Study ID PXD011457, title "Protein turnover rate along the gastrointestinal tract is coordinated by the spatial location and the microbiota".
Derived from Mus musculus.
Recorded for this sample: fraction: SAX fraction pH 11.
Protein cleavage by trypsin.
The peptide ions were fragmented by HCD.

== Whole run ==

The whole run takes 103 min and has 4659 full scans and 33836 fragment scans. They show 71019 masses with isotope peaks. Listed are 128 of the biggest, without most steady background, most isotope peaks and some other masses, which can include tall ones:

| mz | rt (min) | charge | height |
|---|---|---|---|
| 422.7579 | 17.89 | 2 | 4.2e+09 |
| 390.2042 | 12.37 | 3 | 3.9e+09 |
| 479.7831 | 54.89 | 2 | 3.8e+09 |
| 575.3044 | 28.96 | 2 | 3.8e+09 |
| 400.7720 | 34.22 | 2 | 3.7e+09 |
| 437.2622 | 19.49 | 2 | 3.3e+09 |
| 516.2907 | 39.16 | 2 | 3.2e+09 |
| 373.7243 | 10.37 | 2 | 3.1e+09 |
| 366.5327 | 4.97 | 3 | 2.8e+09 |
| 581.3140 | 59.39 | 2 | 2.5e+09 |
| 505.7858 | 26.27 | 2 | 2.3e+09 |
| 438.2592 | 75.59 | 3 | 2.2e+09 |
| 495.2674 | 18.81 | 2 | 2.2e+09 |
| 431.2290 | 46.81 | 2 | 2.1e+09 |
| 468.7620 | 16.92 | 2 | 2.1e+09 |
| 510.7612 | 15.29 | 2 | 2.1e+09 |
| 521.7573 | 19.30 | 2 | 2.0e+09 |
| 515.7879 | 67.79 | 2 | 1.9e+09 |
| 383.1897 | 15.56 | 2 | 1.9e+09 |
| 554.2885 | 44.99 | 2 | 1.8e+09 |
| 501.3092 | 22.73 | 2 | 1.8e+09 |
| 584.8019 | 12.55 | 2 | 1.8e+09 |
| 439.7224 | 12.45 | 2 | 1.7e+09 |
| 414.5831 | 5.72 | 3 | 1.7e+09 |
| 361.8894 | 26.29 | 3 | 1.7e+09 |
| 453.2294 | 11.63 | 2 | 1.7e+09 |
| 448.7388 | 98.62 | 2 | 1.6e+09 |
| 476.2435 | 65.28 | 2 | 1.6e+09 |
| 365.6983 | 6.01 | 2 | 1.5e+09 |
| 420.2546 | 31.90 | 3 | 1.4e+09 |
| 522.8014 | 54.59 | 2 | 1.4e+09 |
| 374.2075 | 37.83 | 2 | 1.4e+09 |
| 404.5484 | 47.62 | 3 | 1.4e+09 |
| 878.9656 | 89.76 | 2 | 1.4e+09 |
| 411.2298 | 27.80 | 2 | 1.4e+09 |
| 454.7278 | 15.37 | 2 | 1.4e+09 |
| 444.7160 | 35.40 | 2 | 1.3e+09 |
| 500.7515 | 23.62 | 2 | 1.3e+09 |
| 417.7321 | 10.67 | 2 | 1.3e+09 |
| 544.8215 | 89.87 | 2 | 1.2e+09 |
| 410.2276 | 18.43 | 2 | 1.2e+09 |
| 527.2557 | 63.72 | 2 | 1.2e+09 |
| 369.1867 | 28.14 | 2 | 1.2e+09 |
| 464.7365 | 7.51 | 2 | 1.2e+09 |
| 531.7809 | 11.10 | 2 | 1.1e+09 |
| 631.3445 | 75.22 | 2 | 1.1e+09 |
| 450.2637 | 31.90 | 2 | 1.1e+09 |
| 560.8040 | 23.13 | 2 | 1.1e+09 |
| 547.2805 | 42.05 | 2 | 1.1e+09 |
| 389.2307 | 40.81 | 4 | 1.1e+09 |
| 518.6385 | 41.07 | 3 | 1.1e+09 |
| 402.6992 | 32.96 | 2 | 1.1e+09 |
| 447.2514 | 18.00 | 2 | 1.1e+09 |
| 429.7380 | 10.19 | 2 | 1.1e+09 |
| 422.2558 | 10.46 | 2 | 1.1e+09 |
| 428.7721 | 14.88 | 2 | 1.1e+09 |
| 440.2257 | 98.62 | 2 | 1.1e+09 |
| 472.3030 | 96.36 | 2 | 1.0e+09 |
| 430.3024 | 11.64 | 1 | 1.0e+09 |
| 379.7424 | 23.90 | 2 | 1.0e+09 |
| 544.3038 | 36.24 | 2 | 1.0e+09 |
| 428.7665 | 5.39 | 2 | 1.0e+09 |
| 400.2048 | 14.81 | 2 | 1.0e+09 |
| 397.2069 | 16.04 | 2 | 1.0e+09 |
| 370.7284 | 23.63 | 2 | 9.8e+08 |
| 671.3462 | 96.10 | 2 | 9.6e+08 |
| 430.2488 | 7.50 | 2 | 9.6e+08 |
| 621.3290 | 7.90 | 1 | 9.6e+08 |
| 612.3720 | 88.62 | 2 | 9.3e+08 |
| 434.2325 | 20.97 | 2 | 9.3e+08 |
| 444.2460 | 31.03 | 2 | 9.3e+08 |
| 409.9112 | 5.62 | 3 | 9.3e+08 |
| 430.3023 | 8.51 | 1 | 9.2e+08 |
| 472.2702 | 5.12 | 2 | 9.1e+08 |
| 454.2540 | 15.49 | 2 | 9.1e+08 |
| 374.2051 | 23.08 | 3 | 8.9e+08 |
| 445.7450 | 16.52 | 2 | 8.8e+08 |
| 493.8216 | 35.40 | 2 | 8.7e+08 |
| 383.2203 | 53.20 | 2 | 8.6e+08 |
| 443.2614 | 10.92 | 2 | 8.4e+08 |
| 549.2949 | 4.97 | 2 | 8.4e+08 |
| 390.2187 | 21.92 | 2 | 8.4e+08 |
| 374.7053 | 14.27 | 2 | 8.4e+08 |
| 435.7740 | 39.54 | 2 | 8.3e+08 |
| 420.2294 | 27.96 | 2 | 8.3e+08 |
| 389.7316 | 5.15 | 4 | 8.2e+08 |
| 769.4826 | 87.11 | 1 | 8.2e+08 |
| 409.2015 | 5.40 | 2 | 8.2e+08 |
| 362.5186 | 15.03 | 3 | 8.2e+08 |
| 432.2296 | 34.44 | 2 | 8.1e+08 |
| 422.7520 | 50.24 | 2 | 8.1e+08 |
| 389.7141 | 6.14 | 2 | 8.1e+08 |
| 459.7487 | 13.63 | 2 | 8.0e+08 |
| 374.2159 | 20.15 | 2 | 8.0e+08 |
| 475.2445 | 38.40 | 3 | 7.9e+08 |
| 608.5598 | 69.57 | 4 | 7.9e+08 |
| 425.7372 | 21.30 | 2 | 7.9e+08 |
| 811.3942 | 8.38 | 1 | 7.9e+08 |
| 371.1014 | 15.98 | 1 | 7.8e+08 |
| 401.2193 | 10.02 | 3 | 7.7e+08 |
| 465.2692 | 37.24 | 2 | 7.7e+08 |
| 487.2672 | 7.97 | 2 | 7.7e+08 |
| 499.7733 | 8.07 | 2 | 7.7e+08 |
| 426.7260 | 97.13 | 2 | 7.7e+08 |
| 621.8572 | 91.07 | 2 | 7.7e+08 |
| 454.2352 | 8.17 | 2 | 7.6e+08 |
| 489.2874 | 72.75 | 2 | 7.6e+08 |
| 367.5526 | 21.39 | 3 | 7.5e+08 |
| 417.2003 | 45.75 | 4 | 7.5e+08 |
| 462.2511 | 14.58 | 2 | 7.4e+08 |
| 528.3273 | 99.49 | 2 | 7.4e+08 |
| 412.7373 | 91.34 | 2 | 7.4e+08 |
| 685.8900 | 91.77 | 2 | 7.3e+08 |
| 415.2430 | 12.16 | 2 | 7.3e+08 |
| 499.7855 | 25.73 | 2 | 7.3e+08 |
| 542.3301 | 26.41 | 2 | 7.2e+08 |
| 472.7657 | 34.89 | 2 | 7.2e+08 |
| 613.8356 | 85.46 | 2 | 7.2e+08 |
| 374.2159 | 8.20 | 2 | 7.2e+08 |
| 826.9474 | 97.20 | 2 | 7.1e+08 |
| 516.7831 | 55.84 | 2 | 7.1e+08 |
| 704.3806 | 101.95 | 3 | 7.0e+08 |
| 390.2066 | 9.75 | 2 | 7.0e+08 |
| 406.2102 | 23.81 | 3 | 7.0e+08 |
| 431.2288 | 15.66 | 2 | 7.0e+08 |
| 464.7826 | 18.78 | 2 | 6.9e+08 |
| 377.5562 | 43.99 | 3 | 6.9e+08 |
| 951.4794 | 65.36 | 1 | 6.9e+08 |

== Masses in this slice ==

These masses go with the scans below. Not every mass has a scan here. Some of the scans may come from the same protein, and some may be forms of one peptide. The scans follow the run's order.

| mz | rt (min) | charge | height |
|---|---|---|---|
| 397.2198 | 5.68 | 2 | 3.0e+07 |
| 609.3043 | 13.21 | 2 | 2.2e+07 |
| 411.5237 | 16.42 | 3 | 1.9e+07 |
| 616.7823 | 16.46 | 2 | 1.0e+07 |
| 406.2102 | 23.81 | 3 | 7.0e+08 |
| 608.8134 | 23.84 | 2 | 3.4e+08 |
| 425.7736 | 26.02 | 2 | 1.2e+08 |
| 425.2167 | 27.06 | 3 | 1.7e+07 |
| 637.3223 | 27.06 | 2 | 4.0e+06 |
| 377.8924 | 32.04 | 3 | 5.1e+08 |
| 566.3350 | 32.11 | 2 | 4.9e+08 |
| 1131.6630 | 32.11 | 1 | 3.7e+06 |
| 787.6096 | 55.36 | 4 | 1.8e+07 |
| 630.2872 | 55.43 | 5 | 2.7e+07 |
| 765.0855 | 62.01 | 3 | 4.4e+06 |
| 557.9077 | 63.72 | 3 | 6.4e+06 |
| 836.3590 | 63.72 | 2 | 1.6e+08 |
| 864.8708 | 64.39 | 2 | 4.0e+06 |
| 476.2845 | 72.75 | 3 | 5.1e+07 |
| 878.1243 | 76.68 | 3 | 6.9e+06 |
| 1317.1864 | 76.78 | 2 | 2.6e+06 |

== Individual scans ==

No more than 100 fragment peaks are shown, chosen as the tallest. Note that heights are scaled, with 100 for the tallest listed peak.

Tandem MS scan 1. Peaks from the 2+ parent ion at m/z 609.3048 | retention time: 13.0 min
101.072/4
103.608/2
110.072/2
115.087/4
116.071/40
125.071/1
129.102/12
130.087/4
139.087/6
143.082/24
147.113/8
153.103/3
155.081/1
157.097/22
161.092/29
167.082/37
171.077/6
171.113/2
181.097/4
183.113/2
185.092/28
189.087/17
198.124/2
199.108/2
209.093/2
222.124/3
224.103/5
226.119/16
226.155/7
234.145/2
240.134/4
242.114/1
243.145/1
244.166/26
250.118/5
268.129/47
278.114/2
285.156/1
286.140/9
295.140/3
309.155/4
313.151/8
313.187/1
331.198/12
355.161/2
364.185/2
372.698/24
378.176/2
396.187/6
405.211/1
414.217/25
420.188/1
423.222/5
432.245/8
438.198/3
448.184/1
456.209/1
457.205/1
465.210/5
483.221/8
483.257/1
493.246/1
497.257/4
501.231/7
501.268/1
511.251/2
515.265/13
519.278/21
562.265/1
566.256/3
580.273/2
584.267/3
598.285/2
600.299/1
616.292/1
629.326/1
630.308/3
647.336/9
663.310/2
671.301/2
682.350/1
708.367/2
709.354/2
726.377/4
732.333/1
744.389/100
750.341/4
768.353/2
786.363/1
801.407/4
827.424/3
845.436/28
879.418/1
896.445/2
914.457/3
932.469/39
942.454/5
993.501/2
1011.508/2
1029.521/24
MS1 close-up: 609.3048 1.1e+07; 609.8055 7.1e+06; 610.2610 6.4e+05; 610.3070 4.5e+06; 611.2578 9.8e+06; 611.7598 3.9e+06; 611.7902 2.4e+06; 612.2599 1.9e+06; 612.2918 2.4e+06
Putative peptide: STPSTPQSTSPK - firm, 99%
Source protein: Mucin-2 (Muc2, Q80Z19)
Interpreted peaks: 101.072 -> imm Q | 129.102 -> y1-H2O | 130.087 -> y1-NH3 | 147.113 -> y1 | 157.097 -> PS-CO internal | 161.092 -> a2 | 167.082 -> PS-H2O internal | 171.077 -> b2-H2O | 171.113 -> TP-CO internal | 181.097 -> TP-H2O internal | 185.092 -> PS internal | 189.087 -> b2 | 198.124 -> PQ-CO internal | 199.108 -> TP internal | 226.119 -> PQ internal | 226.155 -> y2-H2O | 244.166 -> y2 | 268.129 -> b3-H2O | 286.140 -> b3 | 295.140 -> PQS-H2O internal | 313.151 -> PQS internal | 313.187 -> y3-H2O | 331.198 -> y3 | 355.161 -> b4-H2O | 364.185 -> y7-NH3++ | 372.698 -> y7++ | 414.217 -> y8-H2O++ | 423.222 -> y8++ | 432.245 -> y4 | 456.209 -> b5-H2O | 501.231 -> PQSTS internal | 501.268 -> y5-H2O | 511.251 -> PSTPQ internal | 515.265 -> y10++ | 519.278 -> y5 | 598.285 -> PSTPQS internal | 600.299 -> prec-H2O++ | 629.326 -> y6-H2O | 630.308 -> y6-NH3 | 647.336 -> y6 | 726.377 -> y7-H2O | 744.389 -> y7 | 768.353 -> b8-H2O | 786.363 -> b8 | 827.424 -> y8-H2O | 845.436 -> y8 | 914.457 -> y9-H2O | 932.469 -> y9 | 1011.508 -> y10-H2O | 1029.521 -> y10

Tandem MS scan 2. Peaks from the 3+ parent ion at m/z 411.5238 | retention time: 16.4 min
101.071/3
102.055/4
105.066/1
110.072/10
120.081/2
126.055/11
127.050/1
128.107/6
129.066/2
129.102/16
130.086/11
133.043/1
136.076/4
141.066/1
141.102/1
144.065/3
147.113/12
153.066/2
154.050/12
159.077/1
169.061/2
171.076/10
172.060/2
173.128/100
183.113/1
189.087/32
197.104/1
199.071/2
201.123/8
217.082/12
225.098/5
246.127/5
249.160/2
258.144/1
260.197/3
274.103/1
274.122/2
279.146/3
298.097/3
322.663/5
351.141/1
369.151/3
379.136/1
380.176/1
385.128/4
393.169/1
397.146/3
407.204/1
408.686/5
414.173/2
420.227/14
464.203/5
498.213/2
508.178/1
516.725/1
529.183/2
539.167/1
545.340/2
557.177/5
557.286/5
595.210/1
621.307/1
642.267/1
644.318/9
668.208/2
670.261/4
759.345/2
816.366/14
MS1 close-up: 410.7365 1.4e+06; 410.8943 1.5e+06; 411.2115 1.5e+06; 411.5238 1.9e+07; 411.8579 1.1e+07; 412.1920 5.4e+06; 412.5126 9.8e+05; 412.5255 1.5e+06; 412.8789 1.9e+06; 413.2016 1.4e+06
Putative peptide: SLSEGDSHC[Carbamidomethyl]LK - firm, 99%
Source protein: Mucin-2 (Muc2, Q80Z19)
Interpreted peaks: 102.055 -> imm E | 110.072 -> imm H | 129.102 -> y1-H2O | 130.086 -> y1-NH3 | 133.043 -> imm C(cam) | 147.113 -> y1 | 173.128 -> a2 | 183.113 -> b2-H2O | 189.087 -> SE-CO internal | 197.104 -> SH-CO internal | 199.071 -> SE-H2O internal | 201.123 -> b2 | 217.082 -> SE internal | 225.098 -> SH internal | 246.127 -> C[Carbamidomethyl]L-CO internal | 260.197 -> y2 | 274.103 -> SEG internal | 274.122 -> C[Carbamidomethyl]L internal | 279.146 -> y4++ | 298.097 -> HC[Carbamidomethyl] internal | 322.663 -> y5++ | 380.176 -> y6++ | 385.128 -> SHC[Carbamidomethyl] internal | 397.146 -> GDSH internal | 408.686 -> y7++ | 420.227 -> y3 | 464.203 -> y8-H2O++ | 498.213 -> SHC[Carbamidomethyl]L internal | 516.725 -> y9++ | 557.286 -> y4 | 644.318 -> y5 | 759.345 -> y6 | 816.366 -> y7

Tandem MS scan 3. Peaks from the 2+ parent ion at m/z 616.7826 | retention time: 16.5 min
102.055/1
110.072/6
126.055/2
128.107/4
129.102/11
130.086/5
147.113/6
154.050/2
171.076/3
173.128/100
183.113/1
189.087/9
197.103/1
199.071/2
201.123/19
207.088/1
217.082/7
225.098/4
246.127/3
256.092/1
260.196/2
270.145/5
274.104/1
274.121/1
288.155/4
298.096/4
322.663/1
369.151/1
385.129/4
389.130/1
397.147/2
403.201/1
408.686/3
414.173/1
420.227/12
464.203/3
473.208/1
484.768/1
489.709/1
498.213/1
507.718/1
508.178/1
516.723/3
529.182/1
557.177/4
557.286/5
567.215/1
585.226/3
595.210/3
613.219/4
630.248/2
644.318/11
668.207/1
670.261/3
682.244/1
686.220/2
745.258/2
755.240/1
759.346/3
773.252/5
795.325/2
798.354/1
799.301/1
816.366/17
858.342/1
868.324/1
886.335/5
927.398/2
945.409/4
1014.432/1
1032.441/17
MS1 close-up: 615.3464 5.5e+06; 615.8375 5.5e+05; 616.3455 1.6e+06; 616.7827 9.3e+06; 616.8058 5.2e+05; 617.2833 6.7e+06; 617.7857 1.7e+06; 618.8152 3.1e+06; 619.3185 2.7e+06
The same neutral mass as scan 2, in a different charge state and at about the same time. Shared peaks include scan 2's y3, y4, y5, y5++, y6, y7, y7++ and y9++.
Putative peptide: SLSEGDSHC[Carbamidomethyl]LK - firm, 99%
Source protein: Mucin-2 (Muc2, Q80Z19)
Interpreted peaks: 102.055 -> imm E | 110.072 -> imm H | 129.102 -> y1-H2O | 130.086 -> y1-NH3 | 147.113 -> y1 | 173.128 -> a2 | 183.113 -> b2-H2O | 189.087 -> SE-CO internal | 197.103 -> SH-CO internal | 199.071 -> SE-H2O internal | 201.123 -> b2 | 207.088 -> SH-H2O internal | 217.082 -> SE internal | 225.098 -> SH internal | 246.127 -> C[Carbamidomethyl]L-CO internal | 256.092 -> SEG-H2O internal | 260.196 -> y2 | 270.145 -> b3-H2O | 274.104 -> SEG internal | 274.121 -> C[Carbamidomethyl]L internal | 288.155 -> b3 | 298.096 -> HC[Carbamidomethyl] internal | 322.663 -> y5++ | 385.129 -> SHC[Carbamidomethyl] internal | 389.130 -> SEGD internal | 397.147 -> GDSH internal | 403.201 -> y3-NH3 | 408.686 -> y7++ | 420.227 -> y3 | 464.203 -> y8-H2O++ | 473.208 -> y8++ | 498.213 -> SHC[Carbamidomethyl]L internal | 507.718 -> y9-H2O++ | 516.723 -> y9++ | 557.286 -> y4 | 644.318 -> y5 | 759.346 -> y6 | 795.325 -> b8-H2O | 798.354 -> y7-H2O | 816.366 -> y7 | 927.398 -> y8-H2O | 945.409 -> y8 | 1014.432 -> y9-H2O | 1032.441 -> y9

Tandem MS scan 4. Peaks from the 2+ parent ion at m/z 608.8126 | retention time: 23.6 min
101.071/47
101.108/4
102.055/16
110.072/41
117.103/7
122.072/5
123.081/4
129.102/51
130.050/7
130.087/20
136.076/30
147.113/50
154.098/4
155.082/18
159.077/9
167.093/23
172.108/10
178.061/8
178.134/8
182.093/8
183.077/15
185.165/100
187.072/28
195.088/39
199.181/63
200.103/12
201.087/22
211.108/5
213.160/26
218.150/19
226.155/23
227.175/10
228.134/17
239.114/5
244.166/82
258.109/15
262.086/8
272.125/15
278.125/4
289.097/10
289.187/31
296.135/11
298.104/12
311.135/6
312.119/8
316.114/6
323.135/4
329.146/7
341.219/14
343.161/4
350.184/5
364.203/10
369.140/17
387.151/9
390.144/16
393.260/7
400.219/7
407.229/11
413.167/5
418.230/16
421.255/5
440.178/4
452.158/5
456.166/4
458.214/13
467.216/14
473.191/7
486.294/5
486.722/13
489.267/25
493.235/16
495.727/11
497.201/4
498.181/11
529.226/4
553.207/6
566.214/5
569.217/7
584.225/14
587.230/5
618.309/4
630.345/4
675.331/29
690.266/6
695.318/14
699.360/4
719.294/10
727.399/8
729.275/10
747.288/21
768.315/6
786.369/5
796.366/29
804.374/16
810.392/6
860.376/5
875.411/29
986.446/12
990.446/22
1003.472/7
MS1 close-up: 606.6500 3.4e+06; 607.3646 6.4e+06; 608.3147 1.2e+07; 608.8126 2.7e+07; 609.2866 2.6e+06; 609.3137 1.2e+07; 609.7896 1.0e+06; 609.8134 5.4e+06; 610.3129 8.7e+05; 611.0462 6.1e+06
Putative peptide: LIGHTC[Carbamidomethyl]QYPK - good, 95%
Source protein: Mucin-2 (Muc2, Q80Z19)
Interpreted peaks: 101.071 -> imm Q | 101.108 -> imm K | 110.072 -> imm H | 129.102 -> y1-H2O | 130.087 -> y1-NH3 | 136.076 -> imm Y | 147.113 -> y1 | 199.181 -> a2 | 226.155 -> y2-H2O | 227.175 -> b2 | 244.166 -> y2 | 278.125 -> GHT-H2O internal | 296.135 -> GHT internal | 390.144 -> TC[Carbamidomethyl]Q internal | 393.260 -> a4 | 407.229 -> y3 | 421.255 -> b4 | 452.158 -> C[Carbamidomethyl]QY internal | 456.166 -> GHTC[Carbamidomethyl] internal | 458.214 -> y7-H2O++ | 467.216 -> y7++ | 486.722 -> y8-H2O++ | 495.727 -> y8++ | 553.207 -> TC[Carbamidomethyl]QY internal | 695.318 -> y5 | 796.366 -> y6 | 810.392 -> b7 | 990.446 -> y8

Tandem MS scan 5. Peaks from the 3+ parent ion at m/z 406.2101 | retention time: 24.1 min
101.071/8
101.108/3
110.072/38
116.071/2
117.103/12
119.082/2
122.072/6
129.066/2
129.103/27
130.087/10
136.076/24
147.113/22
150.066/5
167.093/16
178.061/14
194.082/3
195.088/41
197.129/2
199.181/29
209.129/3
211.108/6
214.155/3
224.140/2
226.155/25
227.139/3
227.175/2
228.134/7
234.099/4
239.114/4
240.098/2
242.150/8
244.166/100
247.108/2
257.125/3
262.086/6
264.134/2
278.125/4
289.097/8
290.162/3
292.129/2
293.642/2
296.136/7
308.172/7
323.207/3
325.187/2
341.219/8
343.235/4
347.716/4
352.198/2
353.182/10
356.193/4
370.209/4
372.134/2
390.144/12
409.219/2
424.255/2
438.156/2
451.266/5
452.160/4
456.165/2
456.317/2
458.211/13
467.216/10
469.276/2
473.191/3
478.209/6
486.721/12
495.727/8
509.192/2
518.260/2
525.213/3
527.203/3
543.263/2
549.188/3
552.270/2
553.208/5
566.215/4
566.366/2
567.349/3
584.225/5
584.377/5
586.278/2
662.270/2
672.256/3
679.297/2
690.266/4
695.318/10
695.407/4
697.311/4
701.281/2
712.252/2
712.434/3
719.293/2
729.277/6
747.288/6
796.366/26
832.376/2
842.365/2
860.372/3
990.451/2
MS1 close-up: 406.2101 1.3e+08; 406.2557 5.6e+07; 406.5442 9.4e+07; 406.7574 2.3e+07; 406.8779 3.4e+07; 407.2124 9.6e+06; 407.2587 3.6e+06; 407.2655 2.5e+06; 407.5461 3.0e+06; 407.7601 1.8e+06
The same neutral mass as scan 4, at another charge. The peaks in common include scan 4's b2, y1, y2, y5, y6, y7++, y8 and y8++.
Putative peptide: LIGHTC[Carbamidomethyl]QYPK - firm, 99%
Source protein: Mucin-2 (Muc2, Q80Z19)
Interpreted peaks: 101.071 -> imm Q | 101.108 -> imm K | 110.072 -> imm H | 129.103 -> y1-H2O | 130.087 -> y1-NH3 | 136.076 -> imm Y | 147.113 -> y1 | 167.093 -> GH-CO internal | 195.088 -> GH internal | 199.181 -> a2 | 226.155 -> y2-H2O | 227.139 -> y2-NH3 | 227.175 -> b2 | 239.114 -> HT internal | 244.166 -> y2 | 262.086 -> TC[Carbamidomethyl] internal | 264.134 -> QY-CO internal | 278.125 -> GHT-H2O internal | 289.097 -> C[Carbamidomethyl]Q internal | 292.129 -> QY internal | 296.136 -> GHT internal | 308.172 -> IGH internal | 372.134 -> TC[Carbamidomethyl]Q-H2O internal | 390.144 -> TC[Carbamidomethyl]Q internal | 409.219 -> IGHT internal | 452.160 -> C[Carbamidomethyl]QY internal | 456.165 -> GHTC[Carbamidomethyl] internal | 458.211 -> y7-H2O++ | 467.216 -> y7++ | 486.721 -> y8-H2O++ | 495.727 -> y8++ | 518.260 -> y4-NH3 | 527.203 -> HTC[Carbamidomethyl]Q internal | 543.263 -> y9-H2O++ | 552.270 -> y9++ | 553.208 -> TC[Carbamidomethyl]QY internal | 695.318 -> y5 | 796.366 -> y6 | 990.451 -> y8

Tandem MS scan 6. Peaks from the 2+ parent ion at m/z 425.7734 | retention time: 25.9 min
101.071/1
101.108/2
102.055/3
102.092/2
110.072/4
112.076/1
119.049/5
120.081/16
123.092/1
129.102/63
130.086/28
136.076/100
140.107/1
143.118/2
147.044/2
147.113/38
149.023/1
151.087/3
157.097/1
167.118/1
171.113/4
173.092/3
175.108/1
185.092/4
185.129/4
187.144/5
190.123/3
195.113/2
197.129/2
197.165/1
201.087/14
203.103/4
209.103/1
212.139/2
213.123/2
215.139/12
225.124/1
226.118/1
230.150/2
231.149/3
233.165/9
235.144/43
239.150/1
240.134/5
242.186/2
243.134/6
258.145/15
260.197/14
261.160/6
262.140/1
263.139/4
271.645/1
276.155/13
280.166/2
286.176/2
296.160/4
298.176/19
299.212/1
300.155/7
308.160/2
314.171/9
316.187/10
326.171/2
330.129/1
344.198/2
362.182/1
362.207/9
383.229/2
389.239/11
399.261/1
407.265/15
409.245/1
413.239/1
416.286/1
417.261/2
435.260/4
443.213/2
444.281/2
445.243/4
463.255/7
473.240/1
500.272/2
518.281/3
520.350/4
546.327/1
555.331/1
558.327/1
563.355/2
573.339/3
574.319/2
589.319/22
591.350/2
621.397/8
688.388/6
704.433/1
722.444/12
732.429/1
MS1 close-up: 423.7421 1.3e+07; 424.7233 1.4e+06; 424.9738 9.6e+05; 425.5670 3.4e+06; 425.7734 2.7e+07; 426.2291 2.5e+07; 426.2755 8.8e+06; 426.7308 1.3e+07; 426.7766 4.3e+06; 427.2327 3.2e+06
Putative peptide: KTTIFIK - firm, 99%
Source protein: Mucin-2 (Muc2, Q80Z19)
Interpreted peaks: 101.108 -> a1 | 120.081 -> imm F | 129.102 -> y1-H2O | 130.086 -> y1-NH3 | 147.113 -> y1 | 212.139 -> b2-H2O | 213.123 -> b2-NH3 | 230.150 -> b2 | 242.186 -> y2-H2O | 260.197 -> y2 | 298.176 -> TTI-H2O internal | 314.171 -> b3-NH3 | 316.187 -> TTI internal | 344.198 -> TIF-H2O internal | 362.207 -> TIF internal | 407.265 -> y3 | 416.286 -> a4 | 417.261 -> prec-NH3++ | 444.281 -> b4 | 463.255 -> TTIF internal | 520.350 -> y4 | 563.355 -> a5 | 573.339 -> b5-H2O | 574.319 -> b5-NH3 | 591.350 -> b5 | 621.397 -> y5 | 704.433 -> b6 | 722.444 -> y6
Likely also present: YVAEIEK (2+), giving 263.139 -> b2 | 276.155 -> y2 | 389.239 -> y3 | 518.281 -> y4 | 589.319 -> y5 | 688.388 -> y6

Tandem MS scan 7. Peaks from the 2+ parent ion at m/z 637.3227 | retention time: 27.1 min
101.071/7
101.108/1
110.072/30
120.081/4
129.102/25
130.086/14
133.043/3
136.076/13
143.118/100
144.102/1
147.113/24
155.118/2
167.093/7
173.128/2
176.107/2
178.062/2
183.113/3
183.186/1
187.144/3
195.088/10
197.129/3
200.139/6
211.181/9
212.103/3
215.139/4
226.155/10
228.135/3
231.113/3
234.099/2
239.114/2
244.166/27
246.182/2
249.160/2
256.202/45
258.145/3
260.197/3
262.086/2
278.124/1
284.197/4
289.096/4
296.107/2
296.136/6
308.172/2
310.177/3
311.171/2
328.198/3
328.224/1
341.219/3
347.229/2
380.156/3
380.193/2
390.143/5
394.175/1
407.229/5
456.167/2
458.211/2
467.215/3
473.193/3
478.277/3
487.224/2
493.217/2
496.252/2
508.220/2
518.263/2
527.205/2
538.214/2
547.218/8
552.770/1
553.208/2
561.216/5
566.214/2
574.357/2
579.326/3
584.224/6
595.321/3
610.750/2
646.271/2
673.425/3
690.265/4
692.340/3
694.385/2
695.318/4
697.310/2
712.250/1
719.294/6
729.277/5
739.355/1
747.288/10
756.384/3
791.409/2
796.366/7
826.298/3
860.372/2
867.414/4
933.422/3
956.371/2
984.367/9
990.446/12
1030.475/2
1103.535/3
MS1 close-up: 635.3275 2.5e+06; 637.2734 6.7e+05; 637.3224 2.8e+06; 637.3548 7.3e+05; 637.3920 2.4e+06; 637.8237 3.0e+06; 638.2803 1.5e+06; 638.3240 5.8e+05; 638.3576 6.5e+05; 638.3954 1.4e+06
Relative to scan 4, this peptide measures about 57.02 Da heavier. Shared peaks include that scan's y1, y2, y3, y5, y6, y7++ and y8. Shifted by that mass: scan 4's b2 to 284.197, b4 to 478.277, b7 to 867.414.
Putative peptide: [Carbamidomethyl]-LIGHTC[Carbamidomethyl]QYPK - good, 90%
Source protein: Mucin-2 (Muc2, Q80Z19)
Interpreted peaks: 101.071 -> imm Q | 101.108 -> imm K | 110.072 -> imm H | 129.102 -> y1-H2O | 130.086 -> y1-NH3 | 133.043 -> imm C(cam) | 136.076 -> imm Y | 143.118 -> a1 | 147.113 -> y1 | 167.093 -> GH-CO internal | 195.088 -> GH internal | 226.155 -> y2-H2O | 239.114 -> HT internal | 244.166 -> y2 | 256.202 -> a2 | 262.086 -> TC[Carbamidomethyl] internal | 278.124 -> GHT-H2O internal | 284.197 -> b2 | 289.096 -> C[Carbamidomethyl]Q internal | 296.136 -> GHT internal | 308.172 -> IGH internal | 341.219 -> b3 | 390.143 -> TC[Carbamidomethyl]Q internal | 407.229 -> y3 | 456.167 -> GHTC[Carbamidomethyl] internal | 458.211 -> y7-H2O++ | 467.215 -> y7++ | 478.277 -> b4 | 518.263 -> y4-NH3 | 527.205 -> HTC[Carbamidomethyl]Q internal | 553.208 -> TC[Carbamidomethyl]QY internal | 579.326 -> b5 | 695.318 -> y5 | 739.355 -> b6 | 796.366 -> y6 | 867.414 -> b7 | 933.422 -> y7 | 990.446 -> y8 | 1030.475 -> b8 | 1103.535 -> y9

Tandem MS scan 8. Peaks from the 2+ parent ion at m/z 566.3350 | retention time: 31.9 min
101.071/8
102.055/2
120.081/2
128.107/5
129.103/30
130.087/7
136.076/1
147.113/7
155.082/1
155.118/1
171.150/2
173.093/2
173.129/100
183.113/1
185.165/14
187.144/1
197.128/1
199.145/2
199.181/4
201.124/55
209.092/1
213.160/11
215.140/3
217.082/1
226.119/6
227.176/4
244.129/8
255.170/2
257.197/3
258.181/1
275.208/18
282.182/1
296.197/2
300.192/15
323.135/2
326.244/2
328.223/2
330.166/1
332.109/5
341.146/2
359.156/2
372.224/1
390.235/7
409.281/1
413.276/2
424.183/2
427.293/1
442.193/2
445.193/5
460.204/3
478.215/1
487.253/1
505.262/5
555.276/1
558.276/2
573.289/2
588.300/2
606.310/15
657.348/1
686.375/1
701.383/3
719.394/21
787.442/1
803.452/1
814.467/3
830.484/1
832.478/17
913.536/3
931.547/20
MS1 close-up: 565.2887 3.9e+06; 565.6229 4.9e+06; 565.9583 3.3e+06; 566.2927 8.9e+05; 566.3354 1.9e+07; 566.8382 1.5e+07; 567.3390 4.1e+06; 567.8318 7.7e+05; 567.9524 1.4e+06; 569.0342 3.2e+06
Putative peptide: TVVLLTDDKK - firm, 99%
Source protein: Mucin-2 (Muc2, Q80Z19)
Interpreted peaks: 129.103 -> y1-H2O | 130.087 -> y1-NH3 | 147.113 -> y1 | 171.150 -> VV-CO internal | 173.129 -> a2 | 183.113 -> b2-H2O | 185.165 -> VL-CO internal | 187.144 -> LT-CO internal | 197.128 -> LT-H2O internal | 199.145 -> VV internal | 199.181 -> LL-CO internal | 201.124 -> b2 | 213.160 -> VL internal | 215.140 -> LT internal | 217.082 -> TD internal | 227.176 -> LL internal | 244.129 -> DK internal | 257.197 -> y2-H2O | 258.181 -> y2-NH3 | 275.208 -> y2 | 282.182 -> b3-H2O | 300.192 -> b3 | 326.244 -> VLL internal | 328.223 -> LLT internal | 330.166 -> LTD internal | 332.109 -> TDD internal | 359.156 -> DDK internal | 372.224 -> y3-H2O | 390.235 -> y3 | 413.276 -> b4 | 427.293 -> VLLT internal | 445.193 -> LTDD internal | 460.204 -> TDDK internal | 487.253 -> y4-H2O | 505.262 -> y4 | 588.300 -> y5-H2O | 606.310 -> y5 | 701.383 -> y6-H2O | 719.394 -> y6 | 814.467 -> y7-H2O | 832.478 -> y7 | 913.536 -> y8-H2O | 931.547 -> y8

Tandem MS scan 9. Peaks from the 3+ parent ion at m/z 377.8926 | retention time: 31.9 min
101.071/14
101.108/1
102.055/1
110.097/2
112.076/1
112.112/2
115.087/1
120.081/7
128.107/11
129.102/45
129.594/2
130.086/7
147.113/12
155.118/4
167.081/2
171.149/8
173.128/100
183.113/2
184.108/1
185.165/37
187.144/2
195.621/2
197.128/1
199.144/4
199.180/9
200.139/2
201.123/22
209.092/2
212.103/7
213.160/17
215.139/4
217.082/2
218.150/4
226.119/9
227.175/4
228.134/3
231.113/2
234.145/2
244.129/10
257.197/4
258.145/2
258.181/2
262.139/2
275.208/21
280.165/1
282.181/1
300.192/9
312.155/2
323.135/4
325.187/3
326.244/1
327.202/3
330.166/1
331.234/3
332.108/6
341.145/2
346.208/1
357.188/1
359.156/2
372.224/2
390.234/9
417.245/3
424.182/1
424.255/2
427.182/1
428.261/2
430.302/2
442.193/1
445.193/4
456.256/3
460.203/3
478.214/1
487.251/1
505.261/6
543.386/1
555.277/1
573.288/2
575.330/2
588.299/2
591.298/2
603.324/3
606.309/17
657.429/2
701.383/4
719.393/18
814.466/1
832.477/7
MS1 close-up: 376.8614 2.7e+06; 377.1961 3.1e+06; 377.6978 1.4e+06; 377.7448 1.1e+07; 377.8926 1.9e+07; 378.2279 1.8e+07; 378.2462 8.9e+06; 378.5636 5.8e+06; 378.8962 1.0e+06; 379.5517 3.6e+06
Same neutral mass as scan 8, at another charge and at about the same time. The peaks in common include that scan's b3, y1, y2, y3, y4, y5, y6 and y7.
Putative peptide: TVVLLTDDKK - firm, 99%
Source protein: Mucin-2 (Muc2, Q80Z19)
Interpreted peaks: 101.108 -> imm K | 129.102 -> y1-H2O | 129.594 -> y2-NH3++ | 130.086 -> y1-NH3 | 147.113 -> y1 | 171.149 -> VV-CO internal | 173.128 -> a2 | 183.113 -> b2-H2O | 185.165 -> VL-CO internal | 187.144 -> LT-CO internal | 195.621 -> y3++ | 197.128 -> LT-H2O internal | 199.144 -> VV internal | 199.180 -> LL-CO internal | 201.123 -> b2 | 213.160 -> VL internal | 215.139 -> LT internal | 217.082 -> TD internal | 227.175 -> LL internal | 244.129 -> y4-H2O++ | 257.197 -> y2-H2O | 258.181 -> y2-NH3 | 275.208 -> y2 | 282.181 -> b3-H2O | 300.192 -> b3 | 312.155 -> LTD-H2O internal | 326.244 -> VLL internal | 330.166 -> LTD internal | 332.108 -> TDD internal | 359.156 -> DDK internal | 372.224 -> y3-H2O | 390.234 -> y3 | 445.193 -> LTDD internal | 460.203 -> TDDK internal | 487.251 -> y4-H2O | 505.261 -> y4 | 588.299 -> y5-H2O | 606.309 -> y5 | 701.383 -> y6-H2O | 719.393 -> y6 | 814.466 -> y7-H2O | 832.477 -> y7

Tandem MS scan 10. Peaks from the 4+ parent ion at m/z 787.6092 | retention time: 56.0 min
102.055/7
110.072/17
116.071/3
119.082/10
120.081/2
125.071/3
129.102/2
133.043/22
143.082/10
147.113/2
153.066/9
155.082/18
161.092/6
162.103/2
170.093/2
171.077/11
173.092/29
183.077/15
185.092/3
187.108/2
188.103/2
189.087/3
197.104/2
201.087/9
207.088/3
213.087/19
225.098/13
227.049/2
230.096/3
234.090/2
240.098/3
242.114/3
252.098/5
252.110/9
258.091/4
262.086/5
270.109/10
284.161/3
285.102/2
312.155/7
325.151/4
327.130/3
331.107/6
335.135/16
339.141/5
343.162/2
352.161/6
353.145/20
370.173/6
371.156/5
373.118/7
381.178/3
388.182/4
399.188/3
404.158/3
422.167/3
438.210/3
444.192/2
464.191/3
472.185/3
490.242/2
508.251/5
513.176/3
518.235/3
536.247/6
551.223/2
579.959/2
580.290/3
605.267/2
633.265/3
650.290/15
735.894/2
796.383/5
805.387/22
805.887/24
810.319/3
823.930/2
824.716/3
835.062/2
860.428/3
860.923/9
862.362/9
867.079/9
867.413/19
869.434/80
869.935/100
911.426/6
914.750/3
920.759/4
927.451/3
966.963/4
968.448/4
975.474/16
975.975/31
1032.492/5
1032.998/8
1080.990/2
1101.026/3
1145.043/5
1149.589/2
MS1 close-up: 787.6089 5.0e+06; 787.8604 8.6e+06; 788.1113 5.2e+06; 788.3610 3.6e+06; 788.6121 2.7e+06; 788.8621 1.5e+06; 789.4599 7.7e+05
Putative peptide: EASTC[Carbamidomethyl]PDVSHNPDPC[Carbamidomethyl]SLNPHRRSWAEK - good, 90%
Source protein: Mucin-2 (Muc2, Q80Z19)
Interpreted peaks: 102.055 -> a1 | 110.072 -> imm H | 129.102 -> y1-H2O | 133.043 -> imm C(cam) | 147.113 -> y1 | 173.092 -> a2 | 183.077 -> b2-H2O | 201.087 -> b2 | 270.109 -> b3-H2O | 312.155 -> PDV internal | 327.130 -> NPD internal | 339.141 -> SHN internal | 371.156 -> b4-H2O | 373.118 -> C[Carbamidomethyl]PD internal | 399.188 -> PDVS internal | 438.210 -> VSHN internal | 464.191 -> HNPD internal | 472.185 -> C[Carbamidomethyl]PDV internal | 536.247 -> PDVSH internal | 579.959 -> y14+++ | 580.290 -> y14+++ iso1 | 650.290 -> PDVSHN internal | 796.383 -> y20+++ | 860.428 -> y14-H2O++ | 860.923 -> y14-NH3++ | 867.079 -> y22+++ | 867.413 -> y22+++ iso1 | 869.434 -> y14++ | 869.935 -> y14++ iso1 | 966.963 -> y16-NH3++ | 975.474 -> y16++ | 975.975 -> y16++ iso1 | 1032.492 -> y17++ | 1032.998 -> y17++ iso1 | 1101.026 -> y18++ | 1149.589 -> y9-NH3

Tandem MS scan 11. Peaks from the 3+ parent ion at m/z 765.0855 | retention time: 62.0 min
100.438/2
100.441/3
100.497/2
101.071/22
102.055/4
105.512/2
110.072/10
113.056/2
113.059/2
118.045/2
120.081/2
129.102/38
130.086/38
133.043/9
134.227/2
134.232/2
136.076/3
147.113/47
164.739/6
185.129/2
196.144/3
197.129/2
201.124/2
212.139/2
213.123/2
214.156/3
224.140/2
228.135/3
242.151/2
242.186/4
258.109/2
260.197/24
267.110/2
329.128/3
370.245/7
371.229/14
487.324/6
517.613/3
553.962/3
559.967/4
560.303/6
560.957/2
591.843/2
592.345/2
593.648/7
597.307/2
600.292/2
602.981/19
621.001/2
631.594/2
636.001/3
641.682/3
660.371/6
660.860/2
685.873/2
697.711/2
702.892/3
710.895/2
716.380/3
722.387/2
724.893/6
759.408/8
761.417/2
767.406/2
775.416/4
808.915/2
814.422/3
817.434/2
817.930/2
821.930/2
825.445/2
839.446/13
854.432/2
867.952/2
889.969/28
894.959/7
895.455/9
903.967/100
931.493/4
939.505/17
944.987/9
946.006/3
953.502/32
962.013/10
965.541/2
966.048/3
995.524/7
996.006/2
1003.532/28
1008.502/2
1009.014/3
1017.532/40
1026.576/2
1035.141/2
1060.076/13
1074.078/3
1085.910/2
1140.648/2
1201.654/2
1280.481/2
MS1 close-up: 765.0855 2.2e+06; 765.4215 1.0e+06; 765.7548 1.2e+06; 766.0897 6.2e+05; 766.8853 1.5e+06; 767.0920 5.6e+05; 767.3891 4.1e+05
Putative peptide: VSC[Carbamidomethyl]PRTLIVRHETQEVQIK - firm, 99%
Source protein: Mucin-2 (Muc2, Q80Z19)
Interpreted peaks: 101.071 -> imm Q | 102.055 -> imm E | 110.072 -> imm H | 129.102 -> y1-H2O | 130.086 -> y1-NH3 | 133.043 -> imm C(cam) | 147.113 -> y1 | 214.156 -> QI-CO internal | 228.135 -> VQ internal | 242.151 -> QI internal | 242.186 -> y2-H2O | 258.109 -> QE internal | 260.197 -> y2 | 267.110 -> HE internal | 329.128 -> b3-H2O | 370.245 -> y3-H2O | 371.229 -> y3-NH3 | 487.324 -> y4 | 591.843 -> b10++ | 592.345 -> b10++ iso1 | 600.292 -> b5 | 660.371 -> b11++ | 716.380 -> b12-NH3++ | 724.893 -> b12++ | 759.408 -> prec-NH3+++ | 775.416 -> b13++ | 814.422 -> b7 | 839.446 -> b14++ | 894.959 -> b15-H2O++ | 895.455 -> b15-NH3++ | 903.967 -> b15++ | 944.987 -> b16-NH3++ | 953.502 -> b16++ | 965.541 -> y16-NH3++ | 966.048 -> y16-NH3++ iso1 | 1009.014 -> b17-NH3++ | 1017.532 -> b17++ | 1026.576 -> b9 | 1074.078 -> b18++

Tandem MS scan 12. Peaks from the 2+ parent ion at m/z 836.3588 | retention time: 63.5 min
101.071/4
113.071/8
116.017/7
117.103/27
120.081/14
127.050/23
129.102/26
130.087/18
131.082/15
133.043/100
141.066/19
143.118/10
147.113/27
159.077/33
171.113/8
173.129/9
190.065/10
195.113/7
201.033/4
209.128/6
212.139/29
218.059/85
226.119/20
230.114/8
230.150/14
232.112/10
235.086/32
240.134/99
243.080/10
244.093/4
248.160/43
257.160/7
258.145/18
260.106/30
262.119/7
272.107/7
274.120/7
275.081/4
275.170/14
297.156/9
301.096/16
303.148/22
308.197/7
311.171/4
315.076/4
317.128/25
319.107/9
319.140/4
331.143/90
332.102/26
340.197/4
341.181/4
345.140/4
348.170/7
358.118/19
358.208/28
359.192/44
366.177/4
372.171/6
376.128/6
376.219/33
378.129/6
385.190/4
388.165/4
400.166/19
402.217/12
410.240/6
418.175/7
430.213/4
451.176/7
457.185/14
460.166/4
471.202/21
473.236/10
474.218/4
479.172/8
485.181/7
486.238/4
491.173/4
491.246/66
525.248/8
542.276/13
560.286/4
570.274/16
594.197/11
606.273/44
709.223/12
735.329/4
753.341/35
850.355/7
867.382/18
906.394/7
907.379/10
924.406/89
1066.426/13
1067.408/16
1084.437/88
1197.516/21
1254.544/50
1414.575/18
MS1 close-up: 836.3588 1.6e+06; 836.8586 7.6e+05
Putative peptide: GTVC[Carbamidomethyl]GLC[Carbamidomethyl]GNFDDQTK - firm, 99%
Source protein: Mucin-2 (Muc2, Q80Z19)
Interpreted peaks: 101.071 -> imm Q | 120.081 -> imm F | 129.102 -> y1-H2O | 130.087 -> y1-NH3 | 131.082 -> a2 | 133.043 -> imm C(cam) | 141.066 -> b2-H2O | 143.118 -> GL-CO internal | 147.113 -> y1 | 159.077 -> b2 | 171.113 -> GL internal | 190.065 -> C[Carbamidomethyl]G-CO internal | 218.059 -> C[Carbamidomethyl]G internal | 230.114 -> QT internal | 230.150 -> a3 | 232.112 -> VC[Carbamidomethyl]-CO internal | 240.134 -> b3-H2O | 244.093 -> DQ internal | 248.160 -> y2 | 258.145 -> b3 | 260.106 -> VC[Carbamidomethyl] internal | 262.119 -> NF internal | 274.120 -> LC[Carbamidomethyl] internal | 317.128 -> VC[Carbamidomethyl]G internal | 319.140 -> GNF internal | 331.143 -> C[Carbamidomethyl]GL internal | 332.102 -> C[Carbamidomethyl]GN internal | 345.140 -> DQT internal | 358.208 -> y3-H2O | 359.192 -> y3-NH3 | 376.219 -> y3 | 378.129 -> FDD internal | 388.165 -> GLC[Carbamidomethyl]G internal | 400.166 -> b4-H2O | 418.175 -> b4 | 430.213 -> VC[Carbamidomethyl]GL internal | 457.185 -> b5-H2O | 460.166 -> DDQT internal | 473.236 -> y4-H2O | 474.218 -> y4-NH3 | 479.172 -> C[Carbamidomethyl]GNF internal | 491.173 -> C[Carbamidomethyl]GLC[Carbamidomethyl] internal | 491.246 -> y4 | 570.274 -> b6-H2O | 606.273 -> y5 | 735.329 -> y6-H2O | 753.341 -> y6 | 850.355 -> y7-NH3 | 867.382 -> y7 | 906.394 -> y8-H2O | 907.379 -> y8-NH3 | 924.406 -> y8 | 1067.408 -> y9-NH3 | 1084.437 -> y9 | 1197.516 -> y10 | 1254.544 -> y11 | 1414.575 -> y12

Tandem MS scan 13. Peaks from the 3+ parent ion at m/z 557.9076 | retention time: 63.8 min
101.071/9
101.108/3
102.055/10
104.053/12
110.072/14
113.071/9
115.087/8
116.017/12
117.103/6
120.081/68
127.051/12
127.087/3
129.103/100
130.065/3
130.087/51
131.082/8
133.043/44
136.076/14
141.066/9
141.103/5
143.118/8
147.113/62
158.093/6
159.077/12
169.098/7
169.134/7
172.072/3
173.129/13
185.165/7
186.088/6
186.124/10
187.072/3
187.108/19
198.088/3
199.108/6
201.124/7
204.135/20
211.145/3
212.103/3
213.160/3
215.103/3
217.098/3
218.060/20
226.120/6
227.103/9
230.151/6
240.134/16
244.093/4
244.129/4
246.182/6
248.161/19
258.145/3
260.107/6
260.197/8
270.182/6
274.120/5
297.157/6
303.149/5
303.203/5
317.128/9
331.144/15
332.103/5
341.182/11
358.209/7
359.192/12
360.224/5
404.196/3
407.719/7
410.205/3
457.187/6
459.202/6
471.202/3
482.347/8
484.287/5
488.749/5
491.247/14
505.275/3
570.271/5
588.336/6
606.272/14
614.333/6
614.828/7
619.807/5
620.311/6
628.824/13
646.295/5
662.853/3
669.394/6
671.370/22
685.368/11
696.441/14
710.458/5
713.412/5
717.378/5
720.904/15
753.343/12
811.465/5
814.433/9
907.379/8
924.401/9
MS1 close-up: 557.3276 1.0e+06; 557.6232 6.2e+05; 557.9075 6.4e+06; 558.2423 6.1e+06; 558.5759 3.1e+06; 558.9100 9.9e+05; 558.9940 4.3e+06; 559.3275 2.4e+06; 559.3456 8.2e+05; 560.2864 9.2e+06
The same neutral mass as scan 12, at another charge and at about the same time. Recurring here: scan 12's b2, b3, y1, y2, y4, y5, y6 and y8.
Putative peptide: GTVC[Carbamidomethyl]GLC[Carbamidomethyl]GNFDDQTK - firm, 99%
Source protein: Mucin-2 (Muc2, Q80Z19)
Interpreted peaks: 101.071 -> imm Q | 101.108 -> imm K | 120.081 -> imm F | 129.103 -> y1-H2O | 130.087 -> y1-NH3 | 131.082 -> a2 | 133.043 -> imm C(cam) | 141.066 -> b2-H2O | 147.113 -> y1 | 159.077 -> b2 | 230.151 -> a3 | 240.134 -> b3-H2O | 248.161 -> y2 | 258.145 -> b3 | 317.128 -> VC[Carbamidomethyl]G internal | 331.144 -> C[Carbamidomethyl]GL internal | 332.103 -> C[Carbamidomethyl]GN internal | 358.209 -> y3-H2O | 359.192 -> y3-NH3 | 457.187 -> b5-H2O | 491.247 -> y4 | 570.271 -> b6-H2O | 606.272 -> y5 | 753.343 -> y6 | 907.379 -> y8-NH3 | 924.401 -> y8
Likely also present: RIVLVDDREC[Carbamidomethyl]LVGK (3+), giving 204.135 -> y2 | 303.203 -> y3 | 482.347 -> b4 | 696.441 -> b6 | 811.465 -> b7

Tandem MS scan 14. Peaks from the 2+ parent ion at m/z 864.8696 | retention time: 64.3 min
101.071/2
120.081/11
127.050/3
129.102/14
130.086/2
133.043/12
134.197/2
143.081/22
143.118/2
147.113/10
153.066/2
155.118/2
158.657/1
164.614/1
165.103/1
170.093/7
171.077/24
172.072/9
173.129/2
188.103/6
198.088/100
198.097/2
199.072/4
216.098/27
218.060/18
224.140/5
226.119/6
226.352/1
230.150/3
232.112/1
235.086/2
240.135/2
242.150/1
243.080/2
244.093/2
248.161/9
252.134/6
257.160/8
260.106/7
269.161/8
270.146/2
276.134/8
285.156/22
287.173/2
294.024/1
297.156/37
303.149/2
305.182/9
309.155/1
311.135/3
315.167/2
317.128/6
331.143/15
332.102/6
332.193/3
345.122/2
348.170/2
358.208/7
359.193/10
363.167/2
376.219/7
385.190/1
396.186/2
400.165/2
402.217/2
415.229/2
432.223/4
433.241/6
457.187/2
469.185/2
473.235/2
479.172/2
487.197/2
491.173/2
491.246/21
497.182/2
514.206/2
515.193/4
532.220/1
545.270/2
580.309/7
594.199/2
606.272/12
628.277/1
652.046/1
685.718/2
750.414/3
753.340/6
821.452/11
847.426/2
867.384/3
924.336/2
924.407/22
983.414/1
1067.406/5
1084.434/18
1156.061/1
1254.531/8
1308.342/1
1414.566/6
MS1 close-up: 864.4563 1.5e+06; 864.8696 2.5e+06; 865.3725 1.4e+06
Putative peptide: [Carbamidomethyl]-GTVC[Carbamidomethyl]GLC[Carbamidomethyl]GNFDDQTK - tentative, 45%
Source protein: Mucin-2 (Muc2, Q80Z19), if the peptide is right
Interpreted peaks: 101.071 -> imm Q | 120.081 -> imm F | 129.102 -> y1-H2O | 130.086 -> y1-NH3 | 133.043 -> imm C(cam) | 147.113 -> y1 | 172.072 -> GN internal | 188.103 -> a2 | 198.088 -> b2-H2O | 216.098 -> b2 | 218.060 -> C[Carbamidomethyl]G internal | 230.150 -> y2-H2O | 232.112 -> VC[Carbamidomethyl]-CO internal | 244.093 -> DQ internal | 248.161 -> y2 | 260.106 -> VC[Carbamidomethyl] internal | 287.173 -> a3 | 297.156 -> b3-H2O | 315.167 -> b3 | 317.128 -> VC[Carbamidomethyl]G internal | 331.143 -> C[Carbamidomethyl]GL internal | 332.102 -> C[Carbamidomethyl]GN internal | 358.208 -> y3-H2O | 359.193 -> y3-NH3 | 376.219 -> y3 | 457.187 -> b4-H2O | 473.235 -> y4-H2O | 479.172 -> C[Carbamidomethyl]GNF internal | 491.173 -> C[Carbamidomethyl]GLC[Carbamidomethyl] internal | 491.246 -> y4 | 514.206 -> b5-H2O | 532.220 -> b5 | 606.272 -> y5 | 753.340 -> y6 | 867.384 -> y7 | 924.407 -> y8 | 1067.406 -> y9-NH3 | 1084.434 -> y9 | 1254.531 -> y11 | 1414.566 -> y12

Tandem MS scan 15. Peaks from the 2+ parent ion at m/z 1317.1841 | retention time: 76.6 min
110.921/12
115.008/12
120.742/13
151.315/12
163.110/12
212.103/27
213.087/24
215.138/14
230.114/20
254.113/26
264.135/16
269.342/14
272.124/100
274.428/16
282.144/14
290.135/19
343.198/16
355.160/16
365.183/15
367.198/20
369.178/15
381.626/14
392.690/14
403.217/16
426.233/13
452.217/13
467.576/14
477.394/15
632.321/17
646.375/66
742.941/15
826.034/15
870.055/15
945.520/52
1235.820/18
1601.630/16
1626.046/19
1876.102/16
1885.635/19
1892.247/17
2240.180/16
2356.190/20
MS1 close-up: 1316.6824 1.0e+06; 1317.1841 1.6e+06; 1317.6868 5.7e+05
Putative peptide: STTIQTPSPSPTTTVTSPTTPTTTVK as its M+1 isotope - tentative, 60%
Source protein: Mucin-2 (Muc2, Q80Z19), if the peptide is right
Interpreted peaks: 264.135 -> PSP-H2O internal | 272.124 -> b3-H2O | 282.144 -> PSP internal | 290.135 -> b3 | 343.198 -> TIQ internal | 369.178 -> PSPS internal | 403.217 -> b4 | 632.321 -> b6 | 646.375 -> y6 | 945.520 -> y9

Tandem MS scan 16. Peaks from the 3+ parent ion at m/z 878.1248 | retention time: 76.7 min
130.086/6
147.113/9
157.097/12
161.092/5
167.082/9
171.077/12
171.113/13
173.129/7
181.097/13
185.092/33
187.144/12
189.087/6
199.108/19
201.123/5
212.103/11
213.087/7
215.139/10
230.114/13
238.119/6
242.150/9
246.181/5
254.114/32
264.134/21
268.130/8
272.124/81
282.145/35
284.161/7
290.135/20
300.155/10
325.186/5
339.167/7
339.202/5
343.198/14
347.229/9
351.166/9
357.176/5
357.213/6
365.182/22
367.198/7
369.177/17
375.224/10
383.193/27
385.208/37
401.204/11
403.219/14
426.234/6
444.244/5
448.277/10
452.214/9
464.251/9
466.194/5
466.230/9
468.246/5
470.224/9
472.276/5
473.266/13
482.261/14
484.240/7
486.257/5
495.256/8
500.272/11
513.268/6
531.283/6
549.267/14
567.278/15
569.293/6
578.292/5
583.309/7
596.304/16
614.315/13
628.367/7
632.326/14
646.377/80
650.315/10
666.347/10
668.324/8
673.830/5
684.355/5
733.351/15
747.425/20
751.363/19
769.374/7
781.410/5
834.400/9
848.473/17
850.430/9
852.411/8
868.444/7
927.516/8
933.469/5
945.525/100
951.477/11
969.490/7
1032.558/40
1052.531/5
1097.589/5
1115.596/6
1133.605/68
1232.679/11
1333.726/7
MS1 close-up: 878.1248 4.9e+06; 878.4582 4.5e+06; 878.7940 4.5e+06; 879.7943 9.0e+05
Putative peptide: STTIQTPSPSPTTTVTSPTTPTTTVK - firm, 99%
Source protein: Mucin-2 (Muc2, Q80Z19)
Interpreted peaks: 130.086 -> y1-NH3 | 147.113 -> y1 | 157.097 -> PS-CO internal | 161.092 -> a2 | 167.082 -> PS-H2O internal | 171.077 -> b2-H2O | 171.113 -> TP-CO internal | 173.129 -> TV-CO internal | 181.097 -> TP-H2O internal | 185.092 -> PS internal | 187.144 -> TI-CO internal | 189.087 -> b2 | 199.108 -> TP internal | 201.123 -> TV internal | 212.103 -> QT-H2O internal | 215.139 -> TI internal | 230.114 -> QT internal | 242.150 -> IQ internal | 246.181 -> y2 | 264.134 -> PSP-H2O internal | 272.124 -> b3-H2O | 282.145 -> PSP internal | 290.135 -> b3 | 300.155 -> PTT internal | 325.186 -> TIQ-H2O internal | 343.198 -> TIQ internal | 347.229 -> y3 | 369.177 -> PSPS internal | 375.224 -> a4 | 383.193 -> TPSP internal | 385.208 -> b4-H2O | 401.204 -> PTTT internal | 403.219 -> b4 | 444.244 -> TTIQ internal | 448.277 -> y4 | 466.230 -> PSPSP internal | 473.266 -> y9++ | 484.240 -> PSPTT internal | 500.272 -> PTTTV internal | 513.268 -> b5-H2O | 531.283 -> b5 | 567.278 -> PSPSPT internal | 614.315 -> b6-H2O | 628.367 -> y6-H2O | 632.326 -> b6 | 646.377 -> y6 | 747.425 -> y7 | 848.473 -> y8 | 927.516 -> y9-H2O | 945.525 -> y9 | 1032.558 -> y10 | 1133.605 -> y11 | 1232.679 -> y12 | 1333.726 -> y13

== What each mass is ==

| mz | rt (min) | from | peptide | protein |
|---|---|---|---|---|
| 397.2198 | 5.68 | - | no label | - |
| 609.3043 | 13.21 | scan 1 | STPSTPQSTSPK | Muc2 |
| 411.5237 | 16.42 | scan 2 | SLSEGDSHC[Carbamidomethyl]LK | Muc2 |
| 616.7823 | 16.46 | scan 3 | SLSEGDSHC[Carbamidomethyl]LK | Muc2 |
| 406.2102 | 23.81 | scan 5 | LIGHTC[Carbamidomethyl]QYPK | Muc2 |
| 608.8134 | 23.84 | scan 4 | LIGHTC[Carbamidomethyl]QYPK | Muc2 |
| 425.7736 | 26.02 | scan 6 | KTTIFIK | Muc2 |
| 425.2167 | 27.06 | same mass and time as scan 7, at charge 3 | [Carbamidomethyl]-LIGHTC[Carbamidomethyl]QYPK | Muc2 |
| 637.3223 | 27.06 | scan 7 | [Carbamidomethyl]-LIGHTC[Carbamidomethyl]QYPK | Muc2 |
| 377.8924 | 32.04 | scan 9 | TVVLLTDDKK | Muc2 |
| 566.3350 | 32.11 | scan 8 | TVVLLTDDKK | Muc2 |
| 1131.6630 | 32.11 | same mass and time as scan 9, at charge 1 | TVVLLTDDKK | Muc2 |
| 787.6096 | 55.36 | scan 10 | EASTC[Carbamidomethyl]PDVSHNPDPC[Carbamidomethyl]SLNPHRRSWAEK | Muc2 |
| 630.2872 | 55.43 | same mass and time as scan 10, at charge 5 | EASTC[Carbamidomethyl]PDVSHNPDPC[Carbamidomethyl]SLNPHRRSWAEK | Muc2 |
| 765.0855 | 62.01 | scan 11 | VSC[Carbamidomethyl]PRTLIVRHETQEVQIK | Muc2 |
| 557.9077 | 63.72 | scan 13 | GTVC[Carbamidomethyl]GLC[Carbamidomethyl]GNFDDQTK | Muc2 |
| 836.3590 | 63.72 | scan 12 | GTVC[Carbamidomethyl]GLC[Carbamidomethyl]GNFDDQTK | Muc2 |
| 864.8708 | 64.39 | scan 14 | [Carbamidomethyl]-GTVC[Carbamidomethyl]GLC[Carbamidomethyl]GNFDDQTK (only a guess) | Muc2, if the peptide is right |
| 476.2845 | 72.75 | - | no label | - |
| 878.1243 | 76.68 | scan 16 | STTIQTPSPSPTTTVTSPTTPTTTVK | Muc2 |
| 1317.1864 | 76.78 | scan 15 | STTIQTPSPSPTTTVTSPTTPTTTVK as its M+1 isotope (uncertain) | Muc2, if the peptide is right |

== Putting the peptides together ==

- Scans 1, 2, 3, 4, 5, 6, 7, 8, 9, 10, 11, 12, 13 and 16: 9 peptides of Mucin-2 (Muc2, Q80Z19). These scans cover residues 444-453, 678-688, 752-761, 971-977, 984-998, 1021-1047, 3525-3550, 3788-3799 and 3934-3952 of its 4576 residues. Scans 14 and 15 may belong here too.